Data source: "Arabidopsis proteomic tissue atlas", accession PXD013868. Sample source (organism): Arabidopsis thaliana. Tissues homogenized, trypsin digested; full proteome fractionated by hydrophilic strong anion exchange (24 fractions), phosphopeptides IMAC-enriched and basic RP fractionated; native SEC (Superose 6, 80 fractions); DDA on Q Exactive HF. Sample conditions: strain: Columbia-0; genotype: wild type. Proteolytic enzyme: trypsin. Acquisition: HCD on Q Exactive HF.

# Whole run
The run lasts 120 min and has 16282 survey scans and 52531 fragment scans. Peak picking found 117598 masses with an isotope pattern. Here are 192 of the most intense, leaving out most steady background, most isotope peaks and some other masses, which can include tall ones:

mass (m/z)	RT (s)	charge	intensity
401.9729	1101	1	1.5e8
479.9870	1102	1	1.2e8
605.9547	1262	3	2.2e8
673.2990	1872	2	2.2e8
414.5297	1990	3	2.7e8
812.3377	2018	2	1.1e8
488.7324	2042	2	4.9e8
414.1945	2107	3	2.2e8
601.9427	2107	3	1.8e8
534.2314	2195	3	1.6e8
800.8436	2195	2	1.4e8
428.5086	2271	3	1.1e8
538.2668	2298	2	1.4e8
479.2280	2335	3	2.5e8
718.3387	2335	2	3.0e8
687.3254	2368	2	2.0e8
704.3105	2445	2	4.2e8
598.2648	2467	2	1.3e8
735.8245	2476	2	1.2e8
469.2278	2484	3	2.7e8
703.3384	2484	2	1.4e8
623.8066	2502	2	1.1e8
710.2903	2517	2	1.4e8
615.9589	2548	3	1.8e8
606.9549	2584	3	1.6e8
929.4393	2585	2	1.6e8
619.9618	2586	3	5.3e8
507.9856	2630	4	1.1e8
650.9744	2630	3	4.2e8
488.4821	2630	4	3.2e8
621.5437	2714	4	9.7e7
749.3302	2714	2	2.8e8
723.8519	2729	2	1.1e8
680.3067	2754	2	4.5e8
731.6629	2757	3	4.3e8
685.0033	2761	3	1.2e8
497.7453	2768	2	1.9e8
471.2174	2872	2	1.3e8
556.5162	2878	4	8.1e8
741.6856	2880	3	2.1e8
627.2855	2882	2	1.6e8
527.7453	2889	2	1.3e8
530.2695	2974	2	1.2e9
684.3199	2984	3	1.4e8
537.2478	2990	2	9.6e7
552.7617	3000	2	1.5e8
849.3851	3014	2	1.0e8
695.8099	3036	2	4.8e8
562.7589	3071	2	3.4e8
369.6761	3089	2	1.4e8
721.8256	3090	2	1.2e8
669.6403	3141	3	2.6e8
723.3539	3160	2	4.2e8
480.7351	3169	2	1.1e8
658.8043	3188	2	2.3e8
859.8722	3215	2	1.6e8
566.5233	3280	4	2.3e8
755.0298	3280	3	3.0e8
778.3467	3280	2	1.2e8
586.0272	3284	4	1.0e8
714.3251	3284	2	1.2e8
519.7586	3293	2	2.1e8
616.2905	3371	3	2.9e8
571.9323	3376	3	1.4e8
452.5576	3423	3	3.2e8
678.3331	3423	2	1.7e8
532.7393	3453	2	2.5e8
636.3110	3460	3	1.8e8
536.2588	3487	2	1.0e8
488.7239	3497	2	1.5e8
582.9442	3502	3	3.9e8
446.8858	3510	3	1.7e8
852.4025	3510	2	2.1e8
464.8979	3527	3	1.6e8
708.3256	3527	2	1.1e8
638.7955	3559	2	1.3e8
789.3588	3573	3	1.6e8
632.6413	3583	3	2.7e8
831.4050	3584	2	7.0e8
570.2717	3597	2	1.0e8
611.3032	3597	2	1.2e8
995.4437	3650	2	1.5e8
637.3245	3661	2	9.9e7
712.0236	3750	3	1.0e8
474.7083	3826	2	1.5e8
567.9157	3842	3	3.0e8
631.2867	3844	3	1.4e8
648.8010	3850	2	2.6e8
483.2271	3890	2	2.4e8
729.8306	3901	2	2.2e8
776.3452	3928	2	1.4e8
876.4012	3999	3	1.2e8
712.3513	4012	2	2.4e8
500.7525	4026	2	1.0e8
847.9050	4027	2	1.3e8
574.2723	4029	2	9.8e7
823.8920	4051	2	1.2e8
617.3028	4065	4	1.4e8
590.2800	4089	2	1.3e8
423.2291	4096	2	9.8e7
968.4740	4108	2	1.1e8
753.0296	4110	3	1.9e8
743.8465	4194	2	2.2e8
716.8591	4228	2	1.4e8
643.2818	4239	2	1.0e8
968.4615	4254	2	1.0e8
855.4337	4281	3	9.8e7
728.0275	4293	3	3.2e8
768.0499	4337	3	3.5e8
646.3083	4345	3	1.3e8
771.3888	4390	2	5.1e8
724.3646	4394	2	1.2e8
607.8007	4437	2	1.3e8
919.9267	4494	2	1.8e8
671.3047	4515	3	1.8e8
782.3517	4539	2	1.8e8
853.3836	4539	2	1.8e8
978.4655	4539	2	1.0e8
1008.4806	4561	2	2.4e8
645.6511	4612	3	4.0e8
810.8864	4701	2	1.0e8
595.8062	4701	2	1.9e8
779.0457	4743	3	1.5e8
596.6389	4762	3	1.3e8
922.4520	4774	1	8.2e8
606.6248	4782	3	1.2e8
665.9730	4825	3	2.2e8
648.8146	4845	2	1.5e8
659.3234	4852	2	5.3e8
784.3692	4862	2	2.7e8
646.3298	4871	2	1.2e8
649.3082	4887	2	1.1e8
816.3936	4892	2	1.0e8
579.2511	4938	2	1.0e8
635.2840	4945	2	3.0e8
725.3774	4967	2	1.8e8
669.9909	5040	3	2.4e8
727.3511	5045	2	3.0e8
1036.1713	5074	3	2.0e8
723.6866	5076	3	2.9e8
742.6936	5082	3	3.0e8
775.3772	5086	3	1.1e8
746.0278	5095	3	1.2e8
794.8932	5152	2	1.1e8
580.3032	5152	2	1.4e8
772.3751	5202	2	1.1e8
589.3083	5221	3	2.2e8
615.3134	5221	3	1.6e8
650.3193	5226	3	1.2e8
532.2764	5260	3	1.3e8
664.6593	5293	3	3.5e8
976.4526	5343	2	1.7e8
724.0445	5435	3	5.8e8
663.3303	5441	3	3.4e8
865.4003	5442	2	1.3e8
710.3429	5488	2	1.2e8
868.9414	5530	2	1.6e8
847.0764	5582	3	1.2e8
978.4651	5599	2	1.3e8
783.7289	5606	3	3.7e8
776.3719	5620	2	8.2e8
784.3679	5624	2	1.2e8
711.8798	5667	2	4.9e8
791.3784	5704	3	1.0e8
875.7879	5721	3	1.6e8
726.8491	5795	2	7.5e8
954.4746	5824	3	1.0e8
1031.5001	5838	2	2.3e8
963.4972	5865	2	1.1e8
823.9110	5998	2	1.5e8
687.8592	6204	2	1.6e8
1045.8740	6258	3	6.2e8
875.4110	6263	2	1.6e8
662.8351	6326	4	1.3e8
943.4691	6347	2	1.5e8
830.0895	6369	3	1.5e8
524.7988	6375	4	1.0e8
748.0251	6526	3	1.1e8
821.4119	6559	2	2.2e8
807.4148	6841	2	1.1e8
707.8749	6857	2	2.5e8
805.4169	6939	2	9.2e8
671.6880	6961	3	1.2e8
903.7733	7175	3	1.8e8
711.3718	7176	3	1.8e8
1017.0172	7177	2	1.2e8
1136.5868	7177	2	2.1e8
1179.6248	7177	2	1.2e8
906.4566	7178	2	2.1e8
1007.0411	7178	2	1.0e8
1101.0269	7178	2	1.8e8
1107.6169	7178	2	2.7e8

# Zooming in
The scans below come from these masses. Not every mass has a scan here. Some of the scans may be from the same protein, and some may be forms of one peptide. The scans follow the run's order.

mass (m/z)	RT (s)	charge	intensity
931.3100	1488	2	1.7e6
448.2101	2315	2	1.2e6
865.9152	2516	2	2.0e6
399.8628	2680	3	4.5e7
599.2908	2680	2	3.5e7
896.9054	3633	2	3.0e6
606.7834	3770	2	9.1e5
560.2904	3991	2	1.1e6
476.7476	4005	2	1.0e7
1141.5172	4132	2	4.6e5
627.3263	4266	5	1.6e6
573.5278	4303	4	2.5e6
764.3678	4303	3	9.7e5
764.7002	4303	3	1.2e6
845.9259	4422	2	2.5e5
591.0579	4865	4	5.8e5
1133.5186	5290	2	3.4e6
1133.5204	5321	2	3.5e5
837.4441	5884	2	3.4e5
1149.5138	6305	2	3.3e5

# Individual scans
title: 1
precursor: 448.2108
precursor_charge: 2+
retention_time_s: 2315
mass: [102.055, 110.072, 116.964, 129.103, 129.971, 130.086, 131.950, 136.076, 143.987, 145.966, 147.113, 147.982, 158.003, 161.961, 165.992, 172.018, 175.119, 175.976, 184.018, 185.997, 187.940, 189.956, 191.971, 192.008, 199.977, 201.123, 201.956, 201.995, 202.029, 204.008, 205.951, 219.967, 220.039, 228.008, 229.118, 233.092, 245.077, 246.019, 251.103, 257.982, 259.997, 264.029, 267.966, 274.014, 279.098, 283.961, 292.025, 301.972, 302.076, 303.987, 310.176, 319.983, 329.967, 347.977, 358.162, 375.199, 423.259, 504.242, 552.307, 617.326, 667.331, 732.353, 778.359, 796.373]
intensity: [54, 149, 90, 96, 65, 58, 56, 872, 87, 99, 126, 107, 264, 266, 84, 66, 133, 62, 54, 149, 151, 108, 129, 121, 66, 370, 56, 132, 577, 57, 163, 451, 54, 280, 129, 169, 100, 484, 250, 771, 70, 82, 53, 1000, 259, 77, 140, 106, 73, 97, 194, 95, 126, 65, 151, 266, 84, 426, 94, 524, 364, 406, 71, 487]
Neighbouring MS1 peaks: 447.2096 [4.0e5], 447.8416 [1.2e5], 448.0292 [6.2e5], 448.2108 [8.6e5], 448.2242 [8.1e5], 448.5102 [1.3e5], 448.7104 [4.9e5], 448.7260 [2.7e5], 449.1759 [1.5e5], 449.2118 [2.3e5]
Best match: YDIEAER (0.99)
From: Putative clathrin assembly protein At1g14910 (At1g14910, P94017) (or a close relative)
Fragment assignments:
175.119: y1
375.199: y3
504.242: y4
617.326: y5
732.353: y6
279.098: b2
251.103: a2
358.162: int(DIE)
102.055: immonium E
136.076: immonium Y

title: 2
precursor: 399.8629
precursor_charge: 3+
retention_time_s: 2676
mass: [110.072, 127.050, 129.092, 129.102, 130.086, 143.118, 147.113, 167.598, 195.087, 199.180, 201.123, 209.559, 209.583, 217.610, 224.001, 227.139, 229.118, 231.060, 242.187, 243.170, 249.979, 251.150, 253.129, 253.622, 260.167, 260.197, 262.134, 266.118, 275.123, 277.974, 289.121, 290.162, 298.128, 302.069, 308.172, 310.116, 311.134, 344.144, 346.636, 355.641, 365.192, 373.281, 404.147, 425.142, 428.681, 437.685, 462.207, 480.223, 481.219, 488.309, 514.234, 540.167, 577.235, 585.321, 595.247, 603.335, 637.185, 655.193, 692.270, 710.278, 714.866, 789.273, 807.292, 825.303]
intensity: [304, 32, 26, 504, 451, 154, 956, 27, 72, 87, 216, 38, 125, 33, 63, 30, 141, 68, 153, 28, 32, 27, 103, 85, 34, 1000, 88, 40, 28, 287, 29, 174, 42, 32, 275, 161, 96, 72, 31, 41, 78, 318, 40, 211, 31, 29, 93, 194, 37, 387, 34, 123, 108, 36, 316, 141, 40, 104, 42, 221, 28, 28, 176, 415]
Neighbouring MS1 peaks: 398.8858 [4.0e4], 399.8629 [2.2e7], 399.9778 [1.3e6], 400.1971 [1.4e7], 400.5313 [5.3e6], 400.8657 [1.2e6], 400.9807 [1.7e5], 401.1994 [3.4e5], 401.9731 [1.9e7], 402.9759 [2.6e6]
Best match: GIHGDDDDILK (0.99)
From: Calcium-transporting ATPase 10, plasma membrane-type (ACA10, Q9SZR1)
Fragment assignments:
147.113: y1
260.197: y2
373.281: y3
488.309: y4
603.335: y5
514.234: y9^2+
308.172: b3
365.192: b4
480.223: b5
595.247: b6
298.128: b6^2+
710.278: b7
355.641: b7^2+
825.303: b8
129.102: y1-H2O
130.086: y1-NH3
242.187: y2-H2O
243.170: y2-NH3
585.321: y5-H2O
290.162: b3-H2O
462.207: b5-H2O
577.235: b6-H2O
289.121: b6-H2O^2+
692.270: b7-H2O
346.636: b7-H2O^2+
807.292: b8-H2O
404.147: b8-H2O^2+
143.118: a2
195.087: int(HG)
201.123: int(DI-CO)
229.118: int(DI)
231.060: int(DD)
251.150: int(IH)
310.116: int(HGD)
344.144: int(DDI)
425.142: int(HGDD)
110.072: immonium H

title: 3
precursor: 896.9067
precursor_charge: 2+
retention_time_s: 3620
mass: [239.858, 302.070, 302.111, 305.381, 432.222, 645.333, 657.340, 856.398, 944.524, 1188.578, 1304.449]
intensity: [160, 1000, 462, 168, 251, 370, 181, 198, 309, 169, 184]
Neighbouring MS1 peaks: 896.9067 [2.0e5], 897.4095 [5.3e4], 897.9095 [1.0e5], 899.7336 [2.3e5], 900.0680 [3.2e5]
Best match: IDDNM[+15.9949]DESLVNVEGAR (0.90)
From: Syntaxin-31 (SYP31, Q9FFK1)
Fragment assignments:
432.222: y4
645.333: y6
944.524: y9
1188.578: y11

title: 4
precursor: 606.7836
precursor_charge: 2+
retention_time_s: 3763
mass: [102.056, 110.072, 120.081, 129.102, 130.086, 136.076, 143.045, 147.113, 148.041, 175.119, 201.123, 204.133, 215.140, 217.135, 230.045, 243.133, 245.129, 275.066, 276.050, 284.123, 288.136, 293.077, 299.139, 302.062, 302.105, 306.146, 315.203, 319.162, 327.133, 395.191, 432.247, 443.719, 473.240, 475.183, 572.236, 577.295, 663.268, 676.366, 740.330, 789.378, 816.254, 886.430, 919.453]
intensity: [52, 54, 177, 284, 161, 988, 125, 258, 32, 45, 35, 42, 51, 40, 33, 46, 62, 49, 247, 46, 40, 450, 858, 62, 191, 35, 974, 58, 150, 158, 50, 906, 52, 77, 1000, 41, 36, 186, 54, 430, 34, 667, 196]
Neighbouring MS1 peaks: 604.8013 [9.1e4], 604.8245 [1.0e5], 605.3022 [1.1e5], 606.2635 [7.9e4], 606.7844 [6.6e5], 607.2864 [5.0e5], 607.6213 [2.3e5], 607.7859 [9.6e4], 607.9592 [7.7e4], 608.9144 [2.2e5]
Best match: YYPPDFDPAK (0.99)
From: Splicing factor YJU2 (CWC16B, A8MR03)
Fragment assignments:
147.113: y1
315.203: y3
577.295: y5
789.378: y7
395.191: y7^2+
886.430: y8
443.719: y8^2+
327.133: b2
129.102: y1-H2O
130.086: y1-NH3
201.123: y2-NH3
299.139: a2
284.123: int(DPA)
475.183: int(PDFD)
572.236: int(PPDFD)
120.081: immonium F
136.076: immonium Y

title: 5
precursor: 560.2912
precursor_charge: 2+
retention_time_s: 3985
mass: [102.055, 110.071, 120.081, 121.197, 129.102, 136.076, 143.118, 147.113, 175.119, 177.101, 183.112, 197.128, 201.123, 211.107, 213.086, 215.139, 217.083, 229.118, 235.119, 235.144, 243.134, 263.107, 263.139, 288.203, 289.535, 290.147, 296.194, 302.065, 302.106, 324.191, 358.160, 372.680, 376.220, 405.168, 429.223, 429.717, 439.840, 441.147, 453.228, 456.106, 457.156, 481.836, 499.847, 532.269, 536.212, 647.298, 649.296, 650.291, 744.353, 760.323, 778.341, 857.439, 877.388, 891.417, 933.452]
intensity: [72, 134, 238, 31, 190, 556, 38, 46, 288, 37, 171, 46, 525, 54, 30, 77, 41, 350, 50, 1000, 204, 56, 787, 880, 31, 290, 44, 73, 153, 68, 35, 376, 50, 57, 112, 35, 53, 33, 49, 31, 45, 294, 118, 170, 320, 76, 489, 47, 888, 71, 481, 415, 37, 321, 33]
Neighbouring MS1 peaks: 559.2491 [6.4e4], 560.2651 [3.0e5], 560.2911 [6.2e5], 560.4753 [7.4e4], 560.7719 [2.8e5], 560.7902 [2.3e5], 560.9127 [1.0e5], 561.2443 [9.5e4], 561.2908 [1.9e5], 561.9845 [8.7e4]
Best match: YVLPDEN[+0.9840]LR (0.90)
From: Acetylornithine deacetylase (At4g17830, Q9C5C4)
Fragment assignments:
175.119: y1
288.203: y2
532.269: y4
647.298: y5
744.353: y6
372.680: y6^2+
857.439: y7
429.223: y7^2+
263.139: b2
376.220: b3
235.144: a2
201.123: int(N[+0.9840]L-CO)
213.086: int(PD)
229.118: int(N[+0.9840]L)
358.160: int(EN[+0.9840]L)
457.156: int(PDEN[+0.9840])
102.055: immonium E
136.076: immonium Y

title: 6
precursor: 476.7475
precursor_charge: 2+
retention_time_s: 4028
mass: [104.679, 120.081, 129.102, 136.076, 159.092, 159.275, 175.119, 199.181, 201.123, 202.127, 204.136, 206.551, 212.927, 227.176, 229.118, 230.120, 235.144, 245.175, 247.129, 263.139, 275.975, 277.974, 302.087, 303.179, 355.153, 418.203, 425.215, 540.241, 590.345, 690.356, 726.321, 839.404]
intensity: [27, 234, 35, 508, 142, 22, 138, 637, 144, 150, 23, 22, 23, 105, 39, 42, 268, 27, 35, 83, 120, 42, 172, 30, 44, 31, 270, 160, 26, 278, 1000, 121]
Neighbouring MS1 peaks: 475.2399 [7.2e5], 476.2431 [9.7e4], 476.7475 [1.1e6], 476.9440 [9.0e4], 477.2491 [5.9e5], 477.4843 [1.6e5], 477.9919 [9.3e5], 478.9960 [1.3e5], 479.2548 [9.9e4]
Best match: IIWDSYR (0.99)
From: hypothetical protein (AT9943_LOCUS10715, A0A7G2ELK5)
Fragment assignments:
175.119: y1
425.215: y3
540.241: y4
726.321: y5
839.404: y6
227.176: b2
355.153: y5-NH3^2+
199.181: a2
136.076: immonium Y
159.092: immonium W

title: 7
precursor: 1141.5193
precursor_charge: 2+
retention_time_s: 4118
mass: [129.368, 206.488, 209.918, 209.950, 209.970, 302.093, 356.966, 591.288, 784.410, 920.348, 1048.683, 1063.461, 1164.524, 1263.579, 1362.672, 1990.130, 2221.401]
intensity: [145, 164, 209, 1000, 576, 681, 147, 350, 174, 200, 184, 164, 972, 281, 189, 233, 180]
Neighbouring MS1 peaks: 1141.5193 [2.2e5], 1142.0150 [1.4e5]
Best match: LNSEAM[+15.9949]EEVVTSDAAQGPFDR (0.90)
From: Protein PHOX3 (PHOX3, F4K487)
Fragment assignments:
591.288: y5
1063.461: y10
1164.524: y11
1263.579: y12
1362.672: y13
920.348: b8

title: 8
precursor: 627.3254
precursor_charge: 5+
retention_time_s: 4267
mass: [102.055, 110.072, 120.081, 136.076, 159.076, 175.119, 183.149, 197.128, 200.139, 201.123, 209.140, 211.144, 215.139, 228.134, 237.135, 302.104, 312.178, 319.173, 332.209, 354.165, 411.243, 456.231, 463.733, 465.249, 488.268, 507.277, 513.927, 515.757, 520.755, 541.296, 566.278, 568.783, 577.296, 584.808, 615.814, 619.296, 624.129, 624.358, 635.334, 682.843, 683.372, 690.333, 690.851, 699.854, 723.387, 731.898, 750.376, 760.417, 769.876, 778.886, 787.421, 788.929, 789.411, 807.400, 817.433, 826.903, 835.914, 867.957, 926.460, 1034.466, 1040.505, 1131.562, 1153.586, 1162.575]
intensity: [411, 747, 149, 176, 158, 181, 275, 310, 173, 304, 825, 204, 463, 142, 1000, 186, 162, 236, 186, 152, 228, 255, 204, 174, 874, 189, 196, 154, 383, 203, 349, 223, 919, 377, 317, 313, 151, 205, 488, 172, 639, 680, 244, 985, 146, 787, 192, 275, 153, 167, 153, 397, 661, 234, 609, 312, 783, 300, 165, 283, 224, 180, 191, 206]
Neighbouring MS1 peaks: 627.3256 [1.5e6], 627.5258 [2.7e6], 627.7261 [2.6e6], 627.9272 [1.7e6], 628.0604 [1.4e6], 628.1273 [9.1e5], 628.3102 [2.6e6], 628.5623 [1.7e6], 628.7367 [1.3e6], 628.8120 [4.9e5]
Best match: HVLDSLRPYSTETGGGPLVINHVAYHSGR (0.99)
From: Acetylornithine deacetylase (At4g17830, Q9C5C4)
Fragment assignments:
175.119: y1
319.173: y3
456.231: y4
619.296: y5
690.333: y6
789.411: y7
926.460: y8
463.733: y8^2+
1040.505: y9
520.755: y9^2+
1153.586: y10
577.296: y10^2+
683.372: y12^2+
731.898: y13^2+
488.268: y13^3+
760.417: y14^2+
507.277: y14^3+
788.929: y15^2+
817.433: y16^2+
867.957: y17^2+
237.135: b2
465.249: b4
541.296: b9^2+
584.808: b10^2+
635.334: b11^2+
699.854: b12^2+
750.376: b13^2+
778.886: b14^2+
807.400: b15^2+
835.914: b16^2+
568.783: y10-NH3^2+
723.387: y13-NH3^2+
332.209: b3-H2O
690.851: b12-H2O^2+
769.876: b14-H2O^2+
826.903: b16-H2O^2+
209.140: a2
159.076: int(TG)
183.149: int(PL-CO)
200.139: int(IN-CO)
201.123: int(SL)
211.144: int(PL)
228.134: int(IN)
102.055: immonium E
110.072: immonium H
136.076: immonium Y

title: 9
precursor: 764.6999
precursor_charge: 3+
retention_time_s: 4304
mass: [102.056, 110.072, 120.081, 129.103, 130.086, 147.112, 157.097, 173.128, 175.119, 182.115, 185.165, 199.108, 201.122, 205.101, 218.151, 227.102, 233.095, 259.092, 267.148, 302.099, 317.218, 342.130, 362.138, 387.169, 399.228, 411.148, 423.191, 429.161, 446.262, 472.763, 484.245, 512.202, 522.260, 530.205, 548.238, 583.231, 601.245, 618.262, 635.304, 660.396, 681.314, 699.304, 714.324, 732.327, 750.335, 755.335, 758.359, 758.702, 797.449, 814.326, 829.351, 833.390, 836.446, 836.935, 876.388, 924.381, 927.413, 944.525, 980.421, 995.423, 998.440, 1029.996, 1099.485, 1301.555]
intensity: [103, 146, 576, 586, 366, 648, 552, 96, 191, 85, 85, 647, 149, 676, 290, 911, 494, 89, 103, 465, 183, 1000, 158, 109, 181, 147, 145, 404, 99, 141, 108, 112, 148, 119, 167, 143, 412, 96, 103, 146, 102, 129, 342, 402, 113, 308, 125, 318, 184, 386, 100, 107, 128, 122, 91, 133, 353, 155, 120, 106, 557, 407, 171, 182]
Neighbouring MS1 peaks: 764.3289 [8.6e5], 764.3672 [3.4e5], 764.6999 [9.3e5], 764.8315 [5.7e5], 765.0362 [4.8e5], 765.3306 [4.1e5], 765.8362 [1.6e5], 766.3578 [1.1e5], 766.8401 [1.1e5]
Best match: TMEEEKQDGGELFHTIEVAK isolated at M+1 (0.99)
From: Inositol diphosphatase DSP2 (DSP2, Q84MD6)
Fragment assignments:
147.112: y1
218.151: y2
317.218: y3
446.262: y4
660.396: y6
797.449: y7
399.228: y7^2+
944.525: y8
472.763: y8^2+
836.446: y15^2+
1029.996: y18^2+
233.095: b2
362.138: b3
876.388: b7
129.103: y1-H2O
130.086: y1-NH3
201.122: y2-NH3
205.101: a2
758.359: parent-H2O^3+
758.702: parent-NH3^3+
102.056: immonium E
110.072: immonium H
120.081: immonium F

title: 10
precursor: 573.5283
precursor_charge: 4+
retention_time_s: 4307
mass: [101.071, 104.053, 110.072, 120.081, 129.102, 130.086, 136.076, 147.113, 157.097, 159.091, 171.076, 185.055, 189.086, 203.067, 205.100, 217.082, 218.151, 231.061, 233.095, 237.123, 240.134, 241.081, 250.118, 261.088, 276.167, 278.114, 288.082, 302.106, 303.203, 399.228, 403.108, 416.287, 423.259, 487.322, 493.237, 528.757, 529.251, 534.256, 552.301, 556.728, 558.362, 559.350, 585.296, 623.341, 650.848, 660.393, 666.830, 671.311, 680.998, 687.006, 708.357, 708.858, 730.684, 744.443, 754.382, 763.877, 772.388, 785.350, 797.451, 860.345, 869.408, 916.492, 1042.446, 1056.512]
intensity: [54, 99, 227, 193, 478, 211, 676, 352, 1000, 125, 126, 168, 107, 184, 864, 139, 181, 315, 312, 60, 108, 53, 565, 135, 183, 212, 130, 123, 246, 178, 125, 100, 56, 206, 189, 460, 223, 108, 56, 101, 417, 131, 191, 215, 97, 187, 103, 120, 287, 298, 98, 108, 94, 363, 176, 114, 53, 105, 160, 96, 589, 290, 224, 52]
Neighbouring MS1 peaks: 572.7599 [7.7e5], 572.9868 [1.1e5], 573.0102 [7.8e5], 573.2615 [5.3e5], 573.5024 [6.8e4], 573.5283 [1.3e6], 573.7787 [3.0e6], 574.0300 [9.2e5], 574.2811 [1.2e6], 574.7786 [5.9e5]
Best match: TMEEEKQDGGELFHTIEVAK (0.99)
From: Inositol diphosphatase DSP2 (DSP2, Q84MD6)
Fragment assignments:
147.113: y1
218.151: y2
559.350: y5
660.393: y6
797.451: y7
399.228: y7^2+
650.848: y12^2+
708.357: y13^2+
772.388: y14^2+
687.006: y18^3+
730.684: y19^3+
233.095: b2
129.102: y1-H2O
130.086: y1-NH3
763.877: y14-NH3^2+
205.100: a2
101.071: immonium Q
104.053: immonium M
110.072: immonium H
120.081: immonium F
708.858: y13^2+ iso1
Further peaks fit a co-eluting peptide: DDGDWAAIGVK [z=2] - b2 231.061, b3 288.082, y3 303.203, b4 403.108, y4 416.287, y5 487.322, y6 558.362, y7 744.443, y9 916.492

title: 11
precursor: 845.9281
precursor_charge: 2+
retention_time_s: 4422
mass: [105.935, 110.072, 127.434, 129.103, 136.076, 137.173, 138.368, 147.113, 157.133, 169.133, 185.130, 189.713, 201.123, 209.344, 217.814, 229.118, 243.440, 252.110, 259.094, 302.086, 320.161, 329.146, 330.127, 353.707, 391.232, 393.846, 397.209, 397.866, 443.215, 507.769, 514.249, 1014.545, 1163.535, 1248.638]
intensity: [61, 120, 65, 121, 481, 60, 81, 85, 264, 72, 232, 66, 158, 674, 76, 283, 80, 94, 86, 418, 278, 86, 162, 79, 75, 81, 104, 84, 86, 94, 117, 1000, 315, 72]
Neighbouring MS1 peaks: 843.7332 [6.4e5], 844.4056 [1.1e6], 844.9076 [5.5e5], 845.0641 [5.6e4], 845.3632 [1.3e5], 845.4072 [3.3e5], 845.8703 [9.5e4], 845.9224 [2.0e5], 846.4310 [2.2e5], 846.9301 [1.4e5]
Best match: AIEEAYPGTIQELEK (0.75); or none of these (0.25)
From: Arginine-specific demethylase JMJ22 (JMJ22, Q67XX3), if the peptide is right
Fragment assignments:
147.113: y1
1014.545: y9
507.769: y9^2+
1248.638: y11
185.130: b2
443.215: b4
514.249: b5
129.103: y1-H2O
157.133: a2
330.127: int(EEA)
136.076: immonium Y

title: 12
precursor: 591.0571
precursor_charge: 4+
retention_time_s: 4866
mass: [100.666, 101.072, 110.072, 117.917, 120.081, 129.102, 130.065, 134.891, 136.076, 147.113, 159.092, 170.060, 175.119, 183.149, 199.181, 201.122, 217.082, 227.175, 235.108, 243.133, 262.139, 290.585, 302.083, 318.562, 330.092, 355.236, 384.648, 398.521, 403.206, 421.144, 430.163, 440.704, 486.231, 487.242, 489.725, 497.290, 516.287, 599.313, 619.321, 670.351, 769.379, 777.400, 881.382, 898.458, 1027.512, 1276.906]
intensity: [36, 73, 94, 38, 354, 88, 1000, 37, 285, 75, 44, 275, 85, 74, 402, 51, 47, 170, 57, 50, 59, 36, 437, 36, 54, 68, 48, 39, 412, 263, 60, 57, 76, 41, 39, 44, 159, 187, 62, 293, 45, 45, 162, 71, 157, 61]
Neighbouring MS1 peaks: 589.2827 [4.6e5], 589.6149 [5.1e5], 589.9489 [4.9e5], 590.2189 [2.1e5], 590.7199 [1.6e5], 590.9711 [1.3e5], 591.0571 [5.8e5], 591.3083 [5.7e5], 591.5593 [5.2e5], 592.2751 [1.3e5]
Best match: IIQPIGSHDYPIEDLALSHDK (0.99)
From: WD repeat-containing protein 55 (WDR55, O80775)
Fragment assignments:
147.113: y1
262.139: y2
486.231: y4
599.313: y5
670.351: y6
898.458: y8
1027.512: y9
619.321: y11^2+
227.175: b2
355.236: b3
129.102: y1-H2O
235.108: y4-NH3^2+
199.181: a2
101.072: immonium Q
110.072: immonium H
136.076: immonium Y

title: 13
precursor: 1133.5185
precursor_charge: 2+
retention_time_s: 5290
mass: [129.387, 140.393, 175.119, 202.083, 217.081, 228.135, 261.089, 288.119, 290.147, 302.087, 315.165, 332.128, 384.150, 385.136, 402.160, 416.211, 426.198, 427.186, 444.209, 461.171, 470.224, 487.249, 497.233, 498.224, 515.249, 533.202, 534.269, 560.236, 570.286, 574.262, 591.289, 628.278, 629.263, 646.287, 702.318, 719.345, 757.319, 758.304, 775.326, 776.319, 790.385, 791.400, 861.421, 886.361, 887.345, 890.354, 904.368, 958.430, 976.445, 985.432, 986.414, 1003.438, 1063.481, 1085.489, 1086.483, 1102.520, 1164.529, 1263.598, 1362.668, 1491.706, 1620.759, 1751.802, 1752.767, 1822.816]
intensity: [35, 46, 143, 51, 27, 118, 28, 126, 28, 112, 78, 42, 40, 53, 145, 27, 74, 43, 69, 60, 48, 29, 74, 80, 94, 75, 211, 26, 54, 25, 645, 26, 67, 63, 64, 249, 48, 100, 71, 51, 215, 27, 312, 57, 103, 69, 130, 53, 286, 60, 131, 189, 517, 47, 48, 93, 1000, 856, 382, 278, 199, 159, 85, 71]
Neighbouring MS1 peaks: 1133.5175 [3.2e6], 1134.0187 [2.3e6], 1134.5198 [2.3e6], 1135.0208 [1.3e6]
Against scan 7, this peptide measures about 16.00 Da lighter. The peaks in common include scan 7's y5, y10, y11, y12 and y13.
Best match: LNSEAMEEVVTSDAAQGPFDR (0.98)
From: Protein PHOX3 (PHOX3, F4K487)
Fragment assignments:
175.119: y1
290.147: y2
534.269: y4
591.289: y5
719.345: y6
790.385: y7
861.421: y8
976.445: y9
1063.481: y10
1164.529: y11
1263.598: y12
1362.668: y13
1491.706: y14
1620.759: y15
1751.802: y16
1822.816: y17
228.135: b2
315.165: b3
444.209: b4
515.249: b5
646.287: b6
775.326: b7
904.368: b8
1003.438: b9
1102.520: b10
574.262: y5-NH3
702.318: y6-NH3
958.430: y9-H2O
426.198: b4-H2O
427.186: b4-NH3
497.233: b5-H2O
498.224: b5-NH3
628.278: b6-H2O
629.263: b6-NH3
757.319: b7-H2O
758.304: b7-NH3
886.361: b8-H2O
887.345: b8-NH3
985.432: b9-H2O
986.414: b9-NH3
1085.489: b10-NH3
416.211: a4
487.249: a5
202.083: int(NS)
217.081: int(SE)
261.089: int(ME)
288.119: int(SEA)
332.128: int(EAM)
402.160: int(NSEA)
461.171: int(EAME)
1086.483: b10-NH3 iso1

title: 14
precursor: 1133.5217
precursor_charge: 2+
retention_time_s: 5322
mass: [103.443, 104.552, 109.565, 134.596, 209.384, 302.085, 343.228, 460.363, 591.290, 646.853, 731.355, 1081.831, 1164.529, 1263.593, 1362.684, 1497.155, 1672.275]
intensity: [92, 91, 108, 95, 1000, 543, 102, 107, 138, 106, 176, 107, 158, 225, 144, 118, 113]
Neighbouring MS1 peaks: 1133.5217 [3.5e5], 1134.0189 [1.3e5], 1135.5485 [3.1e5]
The same precursor as scan 13. Recurring here: scan 13's y5, y11, y12 and y13.
Best match: LNSEAMEEVVTSDAAQGPFDR (0.60); or none of these (0.40)
From: Protein PHOX3 (PHOX3, F4K487), if the peptide is right
Fragment assignments:
591.290: y5
1164.529: y11
1263.593: y12
1362.684: y13

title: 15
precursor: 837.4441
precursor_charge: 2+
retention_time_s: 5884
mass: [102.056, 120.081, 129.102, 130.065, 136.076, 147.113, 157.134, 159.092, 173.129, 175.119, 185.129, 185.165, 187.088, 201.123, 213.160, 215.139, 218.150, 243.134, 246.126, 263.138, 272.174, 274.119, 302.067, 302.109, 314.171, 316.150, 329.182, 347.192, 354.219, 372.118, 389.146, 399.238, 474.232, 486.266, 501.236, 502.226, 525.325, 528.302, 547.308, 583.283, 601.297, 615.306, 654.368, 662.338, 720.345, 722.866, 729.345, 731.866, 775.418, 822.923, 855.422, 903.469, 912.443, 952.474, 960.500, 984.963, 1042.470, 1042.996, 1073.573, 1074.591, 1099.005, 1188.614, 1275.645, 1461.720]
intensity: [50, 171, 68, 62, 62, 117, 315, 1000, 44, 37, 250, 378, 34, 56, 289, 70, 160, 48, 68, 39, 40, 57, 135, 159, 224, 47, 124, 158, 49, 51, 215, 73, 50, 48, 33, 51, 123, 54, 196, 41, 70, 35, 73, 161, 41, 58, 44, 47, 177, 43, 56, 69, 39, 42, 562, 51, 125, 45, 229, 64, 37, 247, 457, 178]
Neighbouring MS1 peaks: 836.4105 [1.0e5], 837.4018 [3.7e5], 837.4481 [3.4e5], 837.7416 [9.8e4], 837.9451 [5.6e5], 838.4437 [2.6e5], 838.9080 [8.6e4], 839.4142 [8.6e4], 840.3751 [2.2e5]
Best match: VLWSDLGQLDSIEAK (0.99)
From: Protein RISC-INTERACTING CLEARING 3'-5' EXORIBONUCLEASE 2 (RICE2, Q9FNG3)
Fragment assignments:
147.113: y1
218.150: y2
347.192: y3
547.308: y5
662.338: y6
775.418: y7
903.469: y8
960.500: y9
1073.573: y10
1188.614: y11
1275.645: y12
1461.720: y13
213.160: b2
399.238: b3
486.266: b4
601.297: b5
129.102: y1-H2O
201.123: y2-NH3
329.182: y3-H2O
583.283: b5-H2O
185.165: a2
215.139: int(IE-CO)
243.134: int(IE)
246.126: int(WS-CO)
274.119: int(WS)
314.171: int(IEA)
316.150: int(SDL)
389.146: int(WSD)
502.226: int(LWSD)
102.056: immonium E
159.092: immonium W

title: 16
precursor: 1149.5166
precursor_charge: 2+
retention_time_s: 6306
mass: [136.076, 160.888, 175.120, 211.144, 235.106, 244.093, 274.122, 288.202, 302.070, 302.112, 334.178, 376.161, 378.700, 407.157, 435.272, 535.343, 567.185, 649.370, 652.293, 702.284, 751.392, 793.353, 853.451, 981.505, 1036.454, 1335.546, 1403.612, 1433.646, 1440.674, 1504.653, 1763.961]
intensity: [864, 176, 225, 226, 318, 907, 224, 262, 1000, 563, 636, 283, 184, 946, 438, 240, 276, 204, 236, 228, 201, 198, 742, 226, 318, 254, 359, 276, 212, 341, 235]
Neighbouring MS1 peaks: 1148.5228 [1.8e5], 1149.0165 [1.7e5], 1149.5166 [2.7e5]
Best match: NEYC[+57.0215]LLTDM[+15.9949]C[+57.0215]QGFDVFIR isolated at M+1 (0.90)
From: Acetylornithine deacetylase (At4g17830, Q9C5C4)
Fragment assignments:
175.120: y1
288.202: y2
435.272: y3
649.370: y5
853.451: y7
981.505: y8
1403.612: y11
1504.653: y12
244.093: b2
407.157: b3
567.185: b4
793.353: b6
274.122: int(C[+57.0215]L)
136.076: immonium Y

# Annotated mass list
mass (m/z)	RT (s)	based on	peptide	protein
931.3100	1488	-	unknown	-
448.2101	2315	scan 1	YDIEAER	At1g14910 (or a close relative)
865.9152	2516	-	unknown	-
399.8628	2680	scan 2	GIHGDDDDILK	ACA10
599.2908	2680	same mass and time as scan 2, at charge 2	GIHGDDDDILK	ACA10
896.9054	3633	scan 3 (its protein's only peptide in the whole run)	IDDNM[+15.9949]DESLVNVEGAR	SYP31 (rests on one peptide)
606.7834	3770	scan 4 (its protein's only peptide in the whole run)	YYPPDFDPAK	CWC16B (rests on one peptide)
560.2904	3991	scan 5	YVLPDEN[+0.9840]LR	At4g17830
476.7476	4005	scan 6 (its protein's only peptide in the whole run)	IIWDSYR	hypothetical protein (A0A7G2ELK5) (rests on one peptide)
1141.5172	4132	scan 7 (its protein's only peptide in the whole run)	LNSEAM[+15.9949]EEVVTSDAAQGPFDR	PHOX3 (rests on one peptide)
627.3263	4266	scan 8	HVLDSLRPYSTETGGGPLVINHVAYHSGR	At4g17830
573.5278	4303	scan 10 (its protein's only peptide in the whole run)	TMEEEKQDGGELFHTIEVAK	DSP2 (rests on one peptide)
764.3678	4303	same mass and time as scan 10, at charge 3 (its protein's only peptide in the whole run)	TMEEEKQDGGELFHTIEVAK	DSP2 (rests on one peptide)
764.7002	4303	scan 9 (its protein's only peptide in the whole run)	TMEEEKQDGGELFHTIEVAK isolated at M+1	DSP2 (rests on one peptide)
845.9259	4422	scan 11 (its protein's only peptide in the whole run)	AIEEAYPGTIQELEK (uncertain)	JMJ22, if the peptide is right (rests on one peptide)
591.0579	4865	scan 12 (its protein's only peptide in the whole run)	IIQPIGSHDYPIEDLALSHDK	WDR55 (rests on one peptide)
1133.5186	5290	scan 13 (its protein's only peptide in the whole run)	LNSEAMEEVVTSDAAQGPFDR	PHOX3 (rests on one peptide)
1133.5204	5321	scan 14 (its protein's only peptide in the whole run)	LNSEAMEEVVTSDAAQGPFDR (uncertain)	PHOX3, if the peptide is right (rests on one peptide)
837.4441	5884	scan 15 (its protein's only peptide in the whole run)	VLWSDLGQLDSIEAK	RICE2 (rests on one peptide)
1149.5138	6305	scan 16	NEYC[+57.0215]LLTDM[+15.9949]C[+57.0215]QGFDVFIR isolated at M+1	At4g17830

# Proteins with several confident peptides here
- Scans 5, 8 and 16: 3 peptides of Acetylornithine deacetylase (At4g17830, Q9C5C4). These scans cover residues 51-79, 333-341 and 415-432 of its 440 residues.